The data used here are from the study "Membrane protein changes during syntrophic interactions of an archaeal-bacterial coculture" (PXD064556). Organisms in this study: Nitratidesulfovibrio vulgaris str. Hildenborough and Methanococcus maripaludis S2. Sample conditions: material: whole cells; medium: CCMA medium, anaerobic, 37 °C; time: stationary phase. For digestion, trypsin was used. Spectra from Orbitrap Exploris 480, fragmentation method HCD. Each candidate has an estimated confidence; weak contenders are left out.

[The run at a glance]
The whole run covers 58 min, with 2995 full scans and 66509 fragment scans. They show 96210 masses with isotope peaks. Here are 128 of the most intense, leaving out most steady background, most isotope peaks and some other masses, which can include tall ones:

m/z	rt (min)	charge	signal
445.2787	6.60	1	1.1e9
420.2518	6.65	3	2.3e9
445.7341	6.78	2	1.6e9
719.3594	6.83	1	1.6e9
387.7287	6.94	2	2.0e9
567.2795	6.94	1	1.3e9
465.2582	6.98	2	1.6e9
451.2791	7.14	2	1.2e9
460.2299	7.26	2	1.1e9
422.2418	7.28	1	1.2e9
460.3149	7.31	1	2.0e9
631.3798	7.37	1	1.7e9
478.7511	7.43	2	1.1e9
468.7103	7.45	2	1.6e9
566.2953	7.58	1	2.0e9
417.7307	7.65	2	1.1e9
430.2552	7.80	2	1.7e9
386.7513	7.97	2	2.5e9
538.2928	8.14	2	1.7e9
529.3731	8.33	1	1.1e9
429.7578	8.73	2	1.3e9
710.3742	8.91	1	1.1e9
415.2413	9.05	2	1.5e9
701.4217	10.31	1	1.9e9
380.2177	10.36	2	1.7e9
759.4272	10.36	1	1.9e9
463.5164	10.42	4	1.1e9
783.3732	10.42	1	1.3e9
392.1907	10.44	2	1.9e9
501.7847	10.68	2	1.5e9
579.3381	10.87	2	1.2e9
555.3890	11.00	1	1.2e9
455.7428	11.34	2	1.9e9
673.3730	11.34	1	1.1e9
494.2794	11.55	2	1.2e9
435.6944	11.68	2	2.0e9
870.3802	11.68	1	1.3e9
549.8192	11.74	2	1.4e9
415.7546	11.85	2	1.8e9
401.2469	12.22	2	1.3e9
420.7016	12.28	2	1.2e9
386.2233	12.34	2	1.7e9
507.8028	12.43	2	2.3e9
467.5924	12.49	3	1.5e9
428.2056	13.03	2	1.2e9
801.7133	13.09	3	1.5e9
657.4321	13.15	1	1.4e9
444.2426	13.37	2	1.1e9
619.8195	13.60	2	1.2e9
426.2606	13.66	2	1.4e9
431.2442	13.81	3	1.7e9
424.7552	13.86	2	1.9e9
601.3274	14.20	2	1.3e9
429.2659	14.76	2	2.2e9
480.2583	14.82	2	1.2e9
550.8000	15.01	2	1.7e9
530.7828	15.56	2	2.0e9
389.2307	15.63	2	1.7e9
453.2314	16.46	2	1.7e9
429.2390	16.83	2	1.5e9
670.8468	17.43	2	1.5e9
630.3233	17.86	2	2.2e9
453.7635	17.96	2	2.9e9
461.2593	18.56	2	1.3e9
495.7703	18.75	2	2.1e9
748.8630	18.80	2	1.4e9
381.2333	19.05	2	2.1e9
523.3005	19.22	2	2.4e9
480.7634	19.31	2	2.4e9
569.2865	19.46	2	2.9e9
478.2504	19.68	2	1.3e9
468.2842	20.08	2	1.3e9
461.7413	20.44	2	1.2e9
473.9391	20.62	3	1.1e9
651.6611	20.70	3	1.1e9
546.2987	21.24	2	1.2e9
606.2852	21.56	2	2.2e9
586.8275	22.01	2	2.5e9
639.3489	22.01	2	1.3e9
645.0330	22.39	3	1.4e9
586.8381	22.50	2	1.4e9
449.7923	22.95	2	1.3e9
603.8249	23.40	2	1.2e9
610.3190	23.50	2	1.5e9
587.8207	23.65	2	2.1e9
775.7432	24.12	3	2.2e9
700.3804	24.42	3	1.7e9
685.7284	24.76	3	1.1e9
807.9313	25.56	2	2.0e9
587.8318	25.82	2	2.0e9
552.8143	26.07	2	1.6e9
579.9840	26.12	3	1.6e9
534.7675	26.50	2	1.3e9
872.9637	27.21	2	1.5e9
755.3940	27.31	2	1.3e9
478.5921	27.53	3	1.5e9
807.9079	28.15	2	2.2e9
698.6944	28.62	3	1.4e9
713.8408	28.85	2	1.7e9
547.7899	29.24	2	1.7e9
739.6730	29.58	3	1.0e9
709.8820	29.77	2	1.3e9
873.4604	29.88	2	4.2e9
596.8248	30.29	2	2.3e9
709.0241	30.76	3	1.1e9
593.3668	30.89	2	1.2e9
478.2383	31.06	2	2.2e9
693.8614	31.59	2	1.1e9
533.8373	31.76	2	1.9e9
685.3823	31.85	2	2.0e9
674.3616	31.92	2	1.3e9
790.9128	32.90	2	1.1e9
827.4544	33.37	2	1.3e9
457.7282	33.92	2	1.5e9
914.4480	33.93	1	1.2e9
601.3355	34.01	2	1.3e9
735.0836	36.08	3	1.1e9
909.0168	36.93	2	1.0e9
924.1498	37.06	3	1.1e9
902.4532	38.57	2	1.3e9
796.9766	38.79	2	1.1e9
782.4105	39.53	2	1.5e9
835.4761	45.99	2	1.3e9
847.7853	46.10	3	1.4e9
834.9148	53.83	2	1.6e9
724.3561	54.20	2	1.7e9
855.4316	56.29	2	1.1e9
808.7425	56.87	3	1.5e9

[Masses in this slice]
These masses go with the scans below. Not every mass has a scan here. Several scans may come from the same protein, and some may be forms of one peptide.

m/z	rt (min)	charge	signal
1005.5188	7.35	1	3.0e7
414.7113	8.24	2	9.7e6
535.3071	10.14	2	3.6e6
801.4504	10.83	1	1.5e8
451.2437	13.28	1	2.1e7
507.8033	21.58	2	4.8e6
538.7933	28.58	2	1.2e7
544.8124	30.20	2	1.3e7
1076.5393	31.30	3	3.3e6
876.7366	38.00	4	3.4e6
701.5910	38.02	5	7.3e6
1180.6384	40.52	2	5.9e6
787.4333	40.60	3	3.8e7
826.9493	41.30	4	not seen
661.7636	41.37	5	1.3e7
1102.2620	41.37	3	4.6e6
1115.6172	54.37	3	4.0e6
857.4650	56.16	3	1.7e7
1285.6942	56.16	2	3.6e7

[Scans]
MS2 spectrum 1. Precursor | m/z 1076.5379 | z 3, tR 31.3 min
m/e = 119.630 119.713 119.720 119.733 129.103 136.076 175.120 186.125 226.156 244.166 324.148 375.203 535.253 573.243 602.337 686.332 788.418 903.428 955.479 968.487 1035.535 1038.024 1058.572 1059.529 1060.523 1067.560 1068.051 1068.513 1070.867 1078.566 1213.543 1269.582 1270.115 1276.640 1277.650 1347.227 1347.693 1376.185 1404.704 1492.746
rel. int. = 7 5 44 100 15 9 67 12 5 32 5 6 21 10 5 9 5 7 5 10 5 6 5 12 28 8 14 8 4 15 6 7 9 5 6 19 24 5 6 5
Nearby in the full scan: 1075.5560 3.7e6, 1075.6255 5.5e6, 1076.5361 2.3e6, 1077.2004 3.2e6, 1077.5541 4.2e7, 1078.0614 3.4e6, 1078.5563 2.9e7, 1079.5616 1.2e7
Possible sequences:
1. AYGKDPYGSYLRPGTYYDNDQLIYAVPK (confidence 60%)
2. none of these (confidence 40%)
Protein: DUF3179 domain-containing protein (DVU_1359, Q72CC4, Nitratidesulfovibrio vulgaris), if the peptide is right
Annotation:
129.103 → y1-H2O
136.076 → imm Y
226.156 → y2-H2O
244.166 → y2
535.253 → b5
686.332 → b12^2
1070.867 → p-NH3^3
1269.582 → b22^2
1404.704 → y24^2

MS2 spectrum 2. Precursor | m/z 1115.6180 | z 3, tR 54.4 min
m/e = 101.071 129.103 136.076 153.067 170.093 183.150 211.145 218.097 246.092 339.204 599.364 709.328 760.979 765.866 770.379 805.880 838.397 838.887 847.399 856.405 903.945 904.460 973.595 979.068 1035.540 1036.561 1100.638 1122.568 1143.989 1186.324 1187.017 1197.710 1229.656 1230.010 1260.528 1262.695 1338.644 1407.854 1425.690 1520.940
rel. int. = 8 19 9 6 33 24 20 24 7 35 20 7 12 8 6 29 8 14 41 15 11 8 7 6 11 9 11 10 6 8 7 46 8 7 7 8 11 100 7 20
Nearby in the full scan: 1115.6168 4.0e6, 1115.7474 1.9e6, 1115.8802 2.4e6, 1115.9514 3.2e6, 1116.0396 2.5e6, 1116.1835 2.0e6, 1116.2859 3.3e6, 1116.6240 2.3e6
Possible sequences:
1. YLQTIREMSSESNATILPIPLDLLSTLTPK (confidence 90%)
Protein: SPFH domain/Band 7 family protein (DVU_3355, Q725R9, Nitratidesulfovibrio vulgaris)
Annotation:
101.071 → imm Q
129.103 → y1-H2O
136.076 → imm Y
183.150 → internal LP-CO
211.145 → internal LP
599.364 → y11^2
760.979 → y14^2
770.379 → b13^2
805.880 → b14^2
847.399 → b15-H2O^2
856.405 → b15^2
903.945 → b16-H2O^2
1035.540 → b8
1122.568 → b9
1197.710 → y11
1338.644 → b11
1407.854 → y13
1425.690 → b12
1520.940 → y14

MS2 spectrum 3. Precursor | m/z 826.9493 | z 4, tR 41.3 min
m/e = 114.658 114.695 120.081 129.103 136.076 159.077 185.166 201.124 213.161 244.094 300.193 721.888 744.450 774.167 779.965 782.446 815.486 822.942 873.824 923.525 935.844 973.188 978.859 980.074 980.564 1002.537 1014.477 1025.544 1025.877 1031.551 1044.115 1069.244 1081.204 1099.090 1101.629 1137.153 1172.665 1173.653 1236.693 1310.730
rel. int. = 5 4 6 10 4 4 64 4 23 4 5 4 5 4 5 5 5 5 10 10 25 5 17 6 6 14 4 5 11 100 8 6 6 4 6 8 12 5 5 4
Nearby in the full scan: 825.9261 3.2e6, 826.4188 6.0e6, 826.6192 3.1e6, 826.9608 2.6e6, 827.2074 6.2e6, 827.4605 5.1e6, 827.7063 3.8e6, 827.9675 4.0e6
Possible sequences:
1. VISAEGEFQAADKLSEAAAIIARHPEALQLR (confidence 99%)
Protein: SPFH domain/Band 7 family protein (DVU_3355, Q725R9, Nitratidesulfovibrio vulgaris)
Annotation:
120.081 → imm F
159.077 → internal SA
185.166 → a2
201.124 → internal IS
213.161 → b2
300.193 → b3
744.450 → y13^2
779.965 → y14^2
815.486 → y15^2
873.824 → y24^3
923.525 → y17^2
935.844 → y26^3
978.859 → y27^3
980.074 → y18^2
1002.537 → y28^3
1031.551 → y29^3
1044.115 → y19^2
1069.244 → y30^3
1101.629 → y20^2
1137.153 → y21^2
1172.665 → y22^2
1173.653 → y10-NH3
1236.693 → y23^2

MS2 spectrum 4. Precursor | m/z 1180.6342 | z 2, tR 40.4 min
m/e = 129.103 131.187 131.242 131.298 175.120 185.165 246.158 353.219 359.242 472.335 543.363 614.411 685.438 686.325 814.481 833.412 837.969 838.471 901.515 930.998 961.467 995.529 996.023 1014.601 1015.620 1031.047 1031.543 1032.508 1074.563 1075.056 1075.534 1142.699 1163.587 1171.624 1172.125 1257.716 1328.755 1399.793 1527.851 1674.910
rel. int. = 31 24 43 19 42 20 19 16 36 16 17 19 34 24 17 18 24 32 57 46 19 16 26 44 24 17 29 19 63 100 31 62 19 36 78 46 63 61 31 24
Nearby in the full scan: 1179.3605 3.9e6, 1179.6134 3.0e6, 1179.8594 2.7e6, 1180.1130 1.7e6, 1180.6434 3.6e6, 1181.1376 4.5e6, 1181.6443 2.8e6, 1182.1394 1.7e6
Possible sequences:
1. VISAEGEFQAADKLSEAAAIIAR (confidence 99%)
Protein: SPFH domain/Band 7 family protein (DVU_3355, Q725R9, Nitratidesulfovibrio vulgaris)
Annotation:
175.120 → y1
185.165 → a2
246.158 → y2
353.219 → b4-H2O
359.242 → y3
543.363 → y5
685.438 → y7
686.325 → b7
814.481 → y8
833.412 → b8
837.969 → y16^2
838.471 → y16^2 13C
901.515 → y9
930.998 → y18^2
961.467 → b9
995.529 → y19^2
996.023 → y19^2 13C
1014.601 → y10
1031.047 → y20^2
1031.543 → y20^2 13C
1032.508 → b10
1074.563 → y21^2
1075.056 → y21^2 13C
1142.699 → y11
1171.624 → p-H2O^2
1172.125 → p-NH3^2
1257.716 → y12
1328.755 → y13
1399.793 → y14
1527.851 → y15
1674.910 → y16

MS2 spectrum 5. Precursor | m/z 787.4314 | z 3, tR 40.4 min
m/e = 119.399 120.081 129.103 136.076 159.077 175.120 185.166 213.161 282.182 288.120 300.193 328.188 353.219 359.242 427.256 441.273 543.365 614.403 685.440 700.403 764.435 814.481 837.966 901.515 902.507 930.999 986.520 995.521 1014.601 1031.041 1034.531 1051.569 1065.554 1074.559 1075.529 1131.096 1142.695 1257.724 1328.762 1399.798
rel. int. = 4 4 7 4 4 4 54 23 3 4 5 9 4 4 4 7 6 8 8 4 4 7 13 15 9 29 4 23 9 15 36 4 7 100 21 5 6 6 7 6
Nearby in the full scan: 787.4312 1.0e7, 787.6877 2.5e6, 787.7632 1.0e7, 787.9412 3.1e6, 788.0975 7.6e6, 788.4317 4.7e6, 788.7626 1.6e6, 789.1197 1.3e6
Same neutral mass as scan 4, at another charge and at about the same time. Recurring here: scan 4's y12, y13, y14, y16^2, y18^2, y19^2, y20^2 and y21^2.
Possible sequences:
1. VISAEGEFQAADKLSEAAAIIAR (confidence 90%)
Protein: SPFH domain/Band 7 family protein (DVU_3355, Q725R9, Nitratidesulfovibrio vulgaris)
Annotation:
120.081 → imm F
159.077 → internal SA
175.120 → y1
185.166 → a2
213.161 → b2
282.182 → b3-H2O
288.120 → internal SAE
300.193 → b3
353.219 → b4-H2O
359.242 → y3
543.365 → y5
614.403 → y6
685.440 → y7
700.403 → y14^2
764.435 → y15^2
814.481 → y8
837.966 → y16^2
901.515 → y9
930.999 → y18^2
986.520 → y19-H2O^2
995.521 → y19^2
1014.601 → y10
1031.041 → y20^2
1065.554 → y21-H2O^2
1074.559 → y21^2
1131.096 → y22^2
1142.695 → y11
1257.724 → y12
1328.762 → y13
1399.798 → y14

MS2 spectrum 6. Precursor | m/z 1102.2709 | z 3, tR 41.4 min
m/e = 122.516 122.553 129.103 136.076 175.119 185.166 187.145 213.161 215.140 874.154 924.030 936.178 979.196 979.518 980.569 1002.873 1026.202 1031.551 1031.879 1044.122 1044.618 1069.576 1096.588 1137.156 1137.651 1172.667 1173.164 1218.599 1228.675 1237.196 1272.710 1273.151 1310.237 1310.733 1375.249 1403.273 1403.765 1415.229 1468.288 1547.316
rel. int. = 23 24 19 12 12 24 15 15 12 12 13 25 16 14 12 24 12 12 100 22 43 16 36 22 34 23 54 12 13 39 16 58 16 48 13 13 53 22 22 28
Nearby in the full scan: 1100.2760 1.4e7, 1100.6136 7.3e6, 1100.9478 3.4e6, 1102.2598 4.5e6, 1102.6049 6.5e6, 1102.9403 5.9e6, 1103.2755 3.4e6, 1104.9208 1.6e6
The same neutral mass as scan 3, in a different charge state and at about the same time. Shared peaks include that scan's b2, y19^2, y21^2, y22^2 and y29^3.
Possible sequences:
1. VISAEGEFQAADKLSEAAAIIARHPEALQLR (confidence 60%)
2. none of these (confidence 40%)
Protein: SPFH domain/Band 7 family protein (DVU_3355, Q725R9, Nitratidesulfovibrio vulgaris), if the peptide is right
Annotation:
175.119 → y1
185.166 → a2
213.161 → b2
1031.551 → y29^3
1044.122 → y19^2
1044.618 → y19^2 13C
1096.588 → p-NH3^3
1137.156 → y21^2
1137.651 → y21^2 13C
1172.667 → y22^2
1173.164 → y22^2 13C
1310.237 → y24^2
1310.733 → y24^2 13C
1403.273 → y26^2

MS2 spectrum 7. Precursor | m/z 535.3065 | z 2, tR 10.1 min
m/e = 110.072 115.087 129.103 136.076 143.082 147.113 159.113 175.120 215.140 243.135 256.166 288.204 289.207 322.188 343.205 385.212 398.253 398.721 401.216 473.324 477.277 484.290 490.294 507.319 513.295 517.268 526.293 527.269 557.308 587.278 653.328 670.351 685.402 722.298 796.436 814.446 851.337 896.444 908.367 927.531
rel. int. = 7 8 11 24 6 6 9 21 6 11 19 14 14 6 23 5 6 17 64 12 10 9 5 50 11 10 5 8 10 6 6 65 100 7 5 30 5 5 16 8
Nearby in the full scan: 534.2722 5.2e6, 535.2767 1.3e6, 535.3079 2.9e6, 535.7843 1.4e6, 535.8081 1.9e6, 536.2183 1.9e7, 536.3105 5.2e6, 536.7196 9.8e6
Possible sequences:
1. AAIEPDAVRK (confidence 99%)
Protein: DUF3179 domain-containing protein (DVU_1359, Q72CC4, Nitratidesulfovibrio vulgaris)
Annotation:
115.087 → a2
129.103 → y1-H2O
143.082 → b2
147.113 → y1
256.166 → b3
343.205 → y6^2
385.212 → b4
398.721 → y7-H2O^2
473.324 → y4
685.402 → y6
796.436 → y7-H2O
814.446 → y7
927.531 → y8
Probably co-isolated: RVLDADPER (2+, m/z 535.79): y1 175.120, y3 401.216, b4 484.290, y5 587.278, b6 670.351

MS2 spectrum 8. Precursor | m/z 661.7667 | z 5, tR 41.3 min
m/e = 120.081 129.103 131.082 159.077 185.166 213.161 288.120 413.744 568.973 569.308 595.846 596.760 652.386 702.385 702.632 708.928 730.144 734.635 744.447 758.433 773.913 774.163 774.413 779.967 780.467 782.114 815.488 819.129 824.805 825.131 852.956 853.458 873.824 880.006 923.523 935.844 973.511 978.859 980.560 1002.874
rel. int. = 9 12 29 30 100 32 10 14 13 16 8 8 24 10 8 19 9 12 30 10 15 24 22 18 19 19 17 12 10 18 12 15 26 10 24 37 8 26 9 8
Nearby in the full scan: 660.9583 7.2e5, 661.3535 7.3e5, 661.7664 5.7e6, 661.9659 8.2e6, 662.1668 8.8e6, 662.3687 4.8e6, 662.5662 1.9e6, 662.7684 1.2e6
Same neutral mass as scan 3, in a different charge state and at about the same time. Shared peaks include that scan's b2, y13^2, y14^2, y15^2, y17^2, y24^3, y26^3 and y27^3.
Possible sequences:
1. VISAEGEFQAADKLSEAAAIIARHPEALQLR (confidence 99%)
Protein: SPFH domain/Band 7 family protein (DVU_3355, Q725R9, Nitratidesulfovibrio vulgaris)
Annotation:
120.081 → imm F
131.082 → internal SA-CO
159.077 → internal SA
185.166 → a2
213.161 → b2
288.120 → internal SAE
413.744 → y7^2
595.846 → y10^2
652.386 → y11^2
708.928 → y12^2
744.447 → y13^2
758.433 → y21^3
779.967 → y14^2
780.467 → y14^2 13C
782.114 → y22^3
815.488 → y15^2
824.805 → y23^3
873.824 → y24^3
880.006 → y16^2
923.523 → y17^2
935.844 → y26^3
978.859 → y27^3

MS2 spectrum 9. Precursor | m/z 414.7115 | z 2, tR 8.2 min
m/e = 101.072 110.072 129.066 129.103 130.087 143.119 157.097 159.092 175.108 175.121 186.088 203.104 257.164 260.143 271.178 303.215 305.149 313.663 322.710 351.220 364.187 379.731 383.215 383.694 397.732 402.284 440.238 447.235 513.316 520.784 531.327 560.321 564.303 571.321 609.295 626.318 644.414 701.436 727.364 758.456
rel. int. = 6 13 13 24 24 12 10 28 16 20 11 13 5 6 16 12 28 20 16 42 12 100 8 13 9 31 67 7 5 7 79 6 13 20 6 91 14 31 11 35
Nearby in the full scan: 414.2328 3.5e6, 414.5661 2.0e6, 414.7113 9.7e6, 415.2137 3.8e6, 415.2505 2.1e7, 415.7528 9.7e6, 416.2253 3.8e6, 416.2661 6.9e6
Possible sequences:
1. TTWGHAR (confidence 99%)
Protein: DUF3179 domain-containing protein (DVU_1359, Q72CC4, Nitratidesulfovibrio vulgaris)
Annotation:
110.072 → imm H
159.092 → imm W
175.108 → a2
175.121 → y1
203.104 → b2
305.149 → y5-NH3^2
313.663 → y5^2
364.187 → y6^2
383.215 → y3
440.238 → y4
609.295 → y5-NH3
626.318 → y5
727.364 → y6

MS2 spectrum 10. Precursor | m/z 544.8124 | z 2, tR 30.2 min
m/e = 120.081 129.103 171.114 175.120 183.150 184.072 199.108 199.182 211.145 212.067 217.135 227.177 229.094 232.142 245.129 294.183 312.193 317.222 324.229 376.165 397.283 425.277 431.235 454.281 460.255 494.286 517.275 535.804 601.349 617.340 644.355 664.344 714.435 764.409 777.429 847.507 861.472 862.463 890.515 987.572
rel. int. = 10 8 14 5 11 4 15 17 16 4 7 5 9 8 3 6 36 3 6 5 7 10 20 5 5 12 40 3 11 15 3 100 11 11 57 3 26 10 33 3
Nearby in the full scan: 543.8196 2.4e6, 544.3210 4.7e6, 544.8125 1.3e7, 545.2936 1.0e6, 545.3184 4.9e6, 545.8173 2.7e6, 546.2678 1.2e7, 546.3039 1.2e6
Possible sequences:
1. TPLIFGVEGR (confidence 99%)
Protein: DUF3179 domain-containing protein (DVU_1359, Q72CC4, Nitratidesulfovibrio vulgaris)
Annotation:
120.081 → imm F
171.114 → a2
175.120 → y1
183.150 → internal PL-CO
199.108 → b2
199.182 → internal LI-CO
211.145 → internal PL
227.177 → internal LI
232.142 → y2
294.183 → b3-H2O
312.193 → b3
324.229 → internal PLI
397.283 → a4
425.277 → b4
460.255 → y4
494.286 → y9^2
517.275 → y5
535.804 → p-H2O^2
664.344 → y6
777.429 → y7
890.515 → y8
987.572 → y9

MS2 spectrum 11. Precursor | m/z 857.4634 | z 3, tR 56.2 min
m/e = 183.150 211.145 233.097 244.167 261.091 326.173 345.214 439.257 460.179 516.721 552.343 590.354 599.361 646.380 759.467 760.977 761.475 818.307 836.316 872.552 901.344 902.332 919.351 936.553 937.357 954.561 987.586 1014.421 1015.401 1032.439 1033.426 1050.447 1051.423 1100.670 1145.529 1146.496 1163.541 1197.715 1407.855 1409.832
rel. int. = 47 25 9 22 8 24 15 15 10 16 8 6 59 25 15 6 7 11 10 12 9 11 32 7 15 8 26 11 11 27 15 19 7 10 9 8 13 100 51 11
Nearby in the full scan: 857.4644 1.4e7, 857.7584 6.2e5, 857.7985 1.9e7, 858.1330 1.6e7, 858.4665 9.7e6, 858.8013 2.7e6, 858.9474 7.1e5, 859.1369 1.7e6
Compared with scan 2, this peptide measures about 774.46 Da lighter. Shared peaks include that scan's y11, y11^2, y13 and y14^2.
Possible sequences:
1. EMSSESNATILPIPLDLLSTLTPK (confidence 99%)
Protein: SPFH domain/Band 7 family protein (DVU_3355, Q725R9, Nitratidesulfovibrio vulgaris)
Annotation:
183.150 → internal LP-CO
211.145 → internal LP
233.097 → a2
244.167 → y2
261.091 → b2
326.173 → internal PLD
345.214 → y3
439.257 → internal IPLD
552.343 → internal PLDLL
590.354 → y11-H2O^2
599.361 → y11^2
646.380 → y6
759.467 → y7
760.977 → y14^2
761.475 → y14^2 13C
818.307 → b8-H2O
836.316 → b8
872.552 → y8
919.351 → b9-H2O
937.357 → b9
987.586 → y9
1032.439 → b10-H2O
1033.426 → b10-NH3
1050.447 → b10
1100.670 → y10
1145.529 → b11-H2O
1146.496 → b11-NH3
1163.541 → b11
1197.715 → y11
1407.855 → y13

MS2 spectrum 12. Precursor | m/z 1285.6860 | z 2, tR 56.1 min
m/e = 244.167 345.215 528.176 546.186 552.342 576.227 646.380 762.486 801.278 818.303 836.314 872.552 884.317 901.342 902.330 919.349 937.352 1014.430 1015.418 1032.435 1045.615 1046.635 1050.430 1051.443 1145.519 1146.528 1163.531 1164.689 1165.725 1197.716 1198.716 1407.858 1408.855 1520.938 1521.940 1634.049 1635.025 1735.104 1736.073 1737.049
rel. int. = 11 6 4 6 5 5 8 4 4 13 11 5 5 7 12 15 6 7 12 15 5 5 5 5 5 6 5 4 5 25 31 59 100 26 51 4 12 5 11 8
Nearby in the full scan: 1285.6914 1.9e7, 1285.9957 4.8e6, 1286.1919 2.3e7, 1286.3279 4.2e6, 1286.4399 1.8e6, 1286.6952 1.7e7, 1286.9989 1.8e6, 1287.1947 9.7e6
Same neutral mass as scan 11, in a different charge state and at about the same time. Recurring here: that scan's b8, b11, y2, y3, y6, y8, y11 and y13.
Possible sequences:
1. EMSSESNATILPIPLDLLSTLTPK (confidence 90%)
Protein: SPFH domain/Band 7 family protein (DVU_3355, Q725R9, Nitratidesulfovibrio vulgaris)
Annotation:
244.167 → y2
345.215 → y3
546.186 → b5-H2O
552.342 → internal PLDLL
646.380 → y6
818.303 → b8-H2O
836.314 → b8
872.552 → y8
919.349 → b9-H2O
1032.435 → b10-H2O
1145.519 → b11-H2O
1146.528 → b11-H2O 13C
1163.531 → b11
1197.716 → y11
1198.716 → y11 13C
1407.858 → y13
1408.855 → y13 13C
1520.938 → y14

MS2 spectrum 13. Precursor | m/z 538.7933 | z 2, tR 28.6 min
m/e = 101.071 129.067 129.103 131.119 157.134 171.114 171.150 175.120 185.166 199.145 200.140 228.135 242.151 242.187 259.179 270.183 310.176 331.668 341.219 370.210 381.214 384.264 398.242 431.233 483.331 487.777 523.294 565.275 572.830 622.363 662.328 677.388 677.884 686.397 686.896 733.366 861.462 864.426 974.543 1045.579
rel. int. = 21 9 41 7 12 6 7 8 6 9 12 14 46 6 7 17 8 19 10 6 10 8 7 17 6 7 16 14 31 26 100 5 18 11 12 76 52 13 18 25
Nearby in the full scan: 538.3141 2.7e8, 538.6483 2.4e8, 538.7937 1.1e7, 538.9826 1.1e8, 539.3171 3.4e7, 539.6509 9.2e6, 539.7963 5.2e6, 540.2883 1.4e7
Possible sequences:
1. VIGIDFEGAR (confidence 90%)
Protein: DUF3179 domain-containing protein (DVU_1359, Q72CC4, Nitratidesulfovibrio vulgaris)
Annotation:
175.120 → y1
185.166 → a2
242.187 → a3
270.183 → b3
864.426 → y8
Probably co-isolated: GALQVVAIKAPGFGER (3+, m/z 538.31): b2 129.067, b3 242.151, b4 370.210, y5 565.275, y6 662.328, y7 733.366, y8 861.462, y9 974.543, y10 1045.579

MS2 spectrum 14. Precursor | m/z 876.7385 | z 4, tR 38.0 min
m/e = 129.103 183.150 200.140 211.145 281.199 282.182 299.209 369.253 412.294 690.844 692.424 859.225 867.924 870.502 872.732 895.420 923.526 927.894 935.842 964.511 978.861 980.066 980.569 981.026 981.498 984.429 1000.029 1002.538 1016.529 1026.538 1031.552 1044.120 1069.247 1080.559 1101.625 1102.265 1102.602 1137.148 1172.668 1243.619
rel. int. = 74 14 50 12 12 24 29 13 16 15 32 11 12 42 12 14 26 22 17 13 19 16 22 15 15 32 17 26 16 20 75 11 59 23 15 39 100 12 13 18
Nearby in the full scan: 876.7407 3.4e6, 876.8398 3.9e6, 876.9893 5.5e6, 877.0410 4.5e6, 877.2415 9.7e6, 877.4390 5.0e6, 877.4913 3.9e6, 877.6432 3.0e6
Relative to scan 8, this peptide measures about 199.13 Da heavier. The peaks in common include scan 8's y17^2, y26^3 and y27^3. Moved by the same mass: scan 8's b2 to 412.294 (b4 here).
Possible sequences:
1. AKVISAEGEFQAADKLSEAAAIIARHPEALQLR (confidence 90%)
Protein: SPFH domain/Band 7 family protein (DVU_3355, Q725R9, Nitratidesulfovibrio vulgaris)
Annotation:
200.140 → b2
281.199 → b3-H2O
282.182 → b3-NH3
299.209 → b3
369.253 → internal AAII
412.294 → b4
923.526 → y17^2
935.842 → y26^3
978.861 → y27^3
980.066 → y18^2
980.569 → y18^2 13C
1002.538 → y28^3
1031.552 → y29^3
1044.120 → y19^2
1069.247 → y30^3
1101.625 → y20^2
1102.265 → y31^3
1102.602 → y31^3 13C
1137.148 → y21^2
1172.668 → y22^2

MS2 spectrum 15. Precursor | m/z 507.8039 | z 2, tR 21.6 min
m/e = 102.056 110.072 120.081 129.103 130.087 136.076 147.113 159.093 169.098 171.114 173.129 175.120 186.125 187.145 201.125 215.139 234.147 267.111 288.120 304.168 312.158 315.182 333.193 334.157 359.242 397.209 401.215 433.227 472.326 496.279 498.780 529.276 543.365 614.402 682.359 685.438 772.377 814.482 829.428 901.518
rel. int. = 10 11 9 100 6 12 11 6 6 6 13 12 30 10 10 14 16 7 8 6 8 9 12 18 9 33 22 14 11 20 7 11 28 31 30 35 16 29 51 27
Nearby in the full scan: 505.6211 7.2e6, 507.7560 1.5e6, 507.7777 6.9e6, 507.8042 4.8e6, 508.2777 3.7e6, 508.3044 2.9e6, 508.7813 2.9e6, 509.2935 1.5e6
Against scan 4, the neutral mass is about 1345.66 Da lighter. The peaks in common include scan 4's y1, y3, y5, y7, y8 and y9.
Possible sequences:
1. LSEAAAIIAR (confidence 99%)
Protein: SPFH domain/Band 7 family protein (DVU_3355, Q725R9, Nitratidesulfovibrio vulgaris)
Annotation:
102.056 → imm E
173.129 → a2
175.120 → y1
201.125 → b2
288.120 → internal SEA
312.158 → b3-H2O
359.242 → y3
472.326 → y4
543.365 → y5
614.402 → y6
685.438 → y7
814.482 → y8
901.518 → y9
Probably co-isolated: GKFWVYSK (2+, m/z 507.78): y1 147.113, b2 186.125, y2 234.147, b3 333.193, y3 397.209, y4 496.279, y5 682.359, y6 829.428

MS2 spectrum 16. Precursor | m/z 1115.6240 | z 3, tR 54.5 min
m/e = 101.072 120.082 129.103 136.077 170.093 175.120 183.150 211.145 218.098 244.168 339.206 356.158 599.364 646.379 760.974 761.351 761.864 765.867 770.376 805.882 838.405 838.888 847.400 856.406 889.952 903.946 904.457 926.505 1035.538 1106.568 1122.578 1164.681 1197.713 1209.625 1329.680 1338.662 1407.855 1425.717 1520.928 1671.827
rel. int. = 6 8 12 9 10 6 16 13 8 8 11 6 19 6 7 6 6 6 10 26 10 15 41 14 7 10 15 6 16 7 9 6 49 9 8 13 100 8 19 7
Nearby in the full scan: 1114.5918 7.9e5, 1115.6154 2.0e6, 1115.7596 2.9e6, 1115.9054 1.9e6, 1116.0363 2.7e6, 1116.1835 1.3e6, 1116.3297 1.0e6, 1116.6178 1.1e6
The same precursor as scan 2 and at about the same time. The peaks in common include that scan's b13^2, b14^2, b15^2, y11, y11^2, y13, y14 and y14^2.
Possible sequences:
1. YLQTIREMSSESNATILPIPLDLLSTLTPK (confidence 90%)
Protein: SPFH domain/Band 7 family protein (DVU_3355, Q725R9, Nitratidesulfovibrio vulgaris)
Annotation:
101.072 → imm Q
129.103 → y1-H2O
136.077 → imm Y
183.150 → internal LP-CO
211.145 → internal LP
244.168 → y2
599.364 → y11^2
646.379 → y6
760.974 → y14^2
761.351 → b13-H2O^2
761.864 → b13-NH3^2
770.376 → b13^2
805.882 → b14^2
847.400 → b15-H2O^2
856.406 → b15^2
903.946 → b16-H2O^2
1035.538 → b8
1122.578 → b9
1197.713 → y11
1338.662 → b11
1407.855 → y13
1520.928 → y14

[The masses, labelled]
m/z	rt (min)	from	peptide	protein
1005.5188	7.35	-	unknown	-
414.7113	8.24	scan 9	TTWGHAR	DUF3179 domain-containing protein (Q72CC4)
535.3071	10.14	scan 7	AAIEPDAVRK	DUF3179 domain-containing protein (Q72CC4)
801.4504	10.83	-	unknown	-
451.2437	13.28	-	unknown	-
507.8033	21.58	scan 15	LSEAAAIIAR	SPFH domain/Band 7 family protein (Q725R9)
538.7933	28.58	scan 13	VIGIDFEGAR	DUF3179 domain-containing protein (Q72CC4)
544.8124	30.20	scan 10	TPLIFGVEGR	DUF3179 domain-containing protein (Q72CC4)
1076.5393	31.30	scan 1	AYGKDPYGSYLRPGTYYDNDQLIYAVPK (uncertain)	DUF3179 domain-containing protein (Q72CC4), if the peptide is right
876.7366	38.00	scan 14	AKVISAEGEFQAADKLSEAAAIIARHPEALQLR	SPFH domain/Band 7 family protein (Q725R9)
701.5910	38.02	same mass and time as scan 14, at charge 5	AKVISAEGEFQAADKLSEAAAIIARHPEALQLR	SPFH domain/Band 7 family protein (Q725R9)
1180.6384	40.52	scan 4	VISAEGEFQAADKLSEAAAIIAR	SPFH domain/Band 7 family protein (Q725R9)
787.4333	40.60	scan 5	VISAEGEFQAADKLSEAAAIIAR	SPFH domain/Band 7 family protein (Q725R9)
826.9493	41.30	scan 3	VISAEGEFQAADKLSEAAAIIARHPEALQLR	SPFH domain/Band 7 family protein (Q725R9)
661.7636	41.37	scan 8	VISAEGEFQAADKLSEAAAIIARHPEALQLR	SPFH domain/Band 7 family protein (Q725R9)
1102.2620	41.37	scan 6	VISAEGEFQAADKLSEAAAIIARHPEALQLR (uncertain)	SPFH domain/Band 7 family protein (Q725R9), if the peptide is right
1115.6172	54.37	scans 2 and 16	YLQTIREMSSESNATILPIPLDLLSTLTPK	SPFH domain/Band 7 family protein (Q725R9)
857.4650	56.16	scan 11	EMSSESNATILPIPLDLLSTLTPK	SPFH domain/Band 7 family protein (Q725R9)
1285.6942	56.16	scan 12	EMSSESNATILPIPLDLLSTLTPK	SPFH domain/Band 7 family protein (Q725R9)

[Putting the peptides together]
- Scans 2, 3, 4, 5, 8, 11, 12, 14, 15 and 16: 6 peptides of SPFH domain/Band 7 family protein (DVU_3355, Q725R9, Nitratidesulfovibrio vulgaris). These scans cover residues 182-244 of its 251 residues. Scan 6 may belong here too.
- Scans 7, 9, 10 and 13: 4 peptides of DUF3179 domain-containing protein (DVU_1359, Q72CC4, Nitratidesulfovibrio vulgaris). These scans cover residues 188-197, 239-245 and 301-320 of its 427 residues. Scan 1 may belong here too.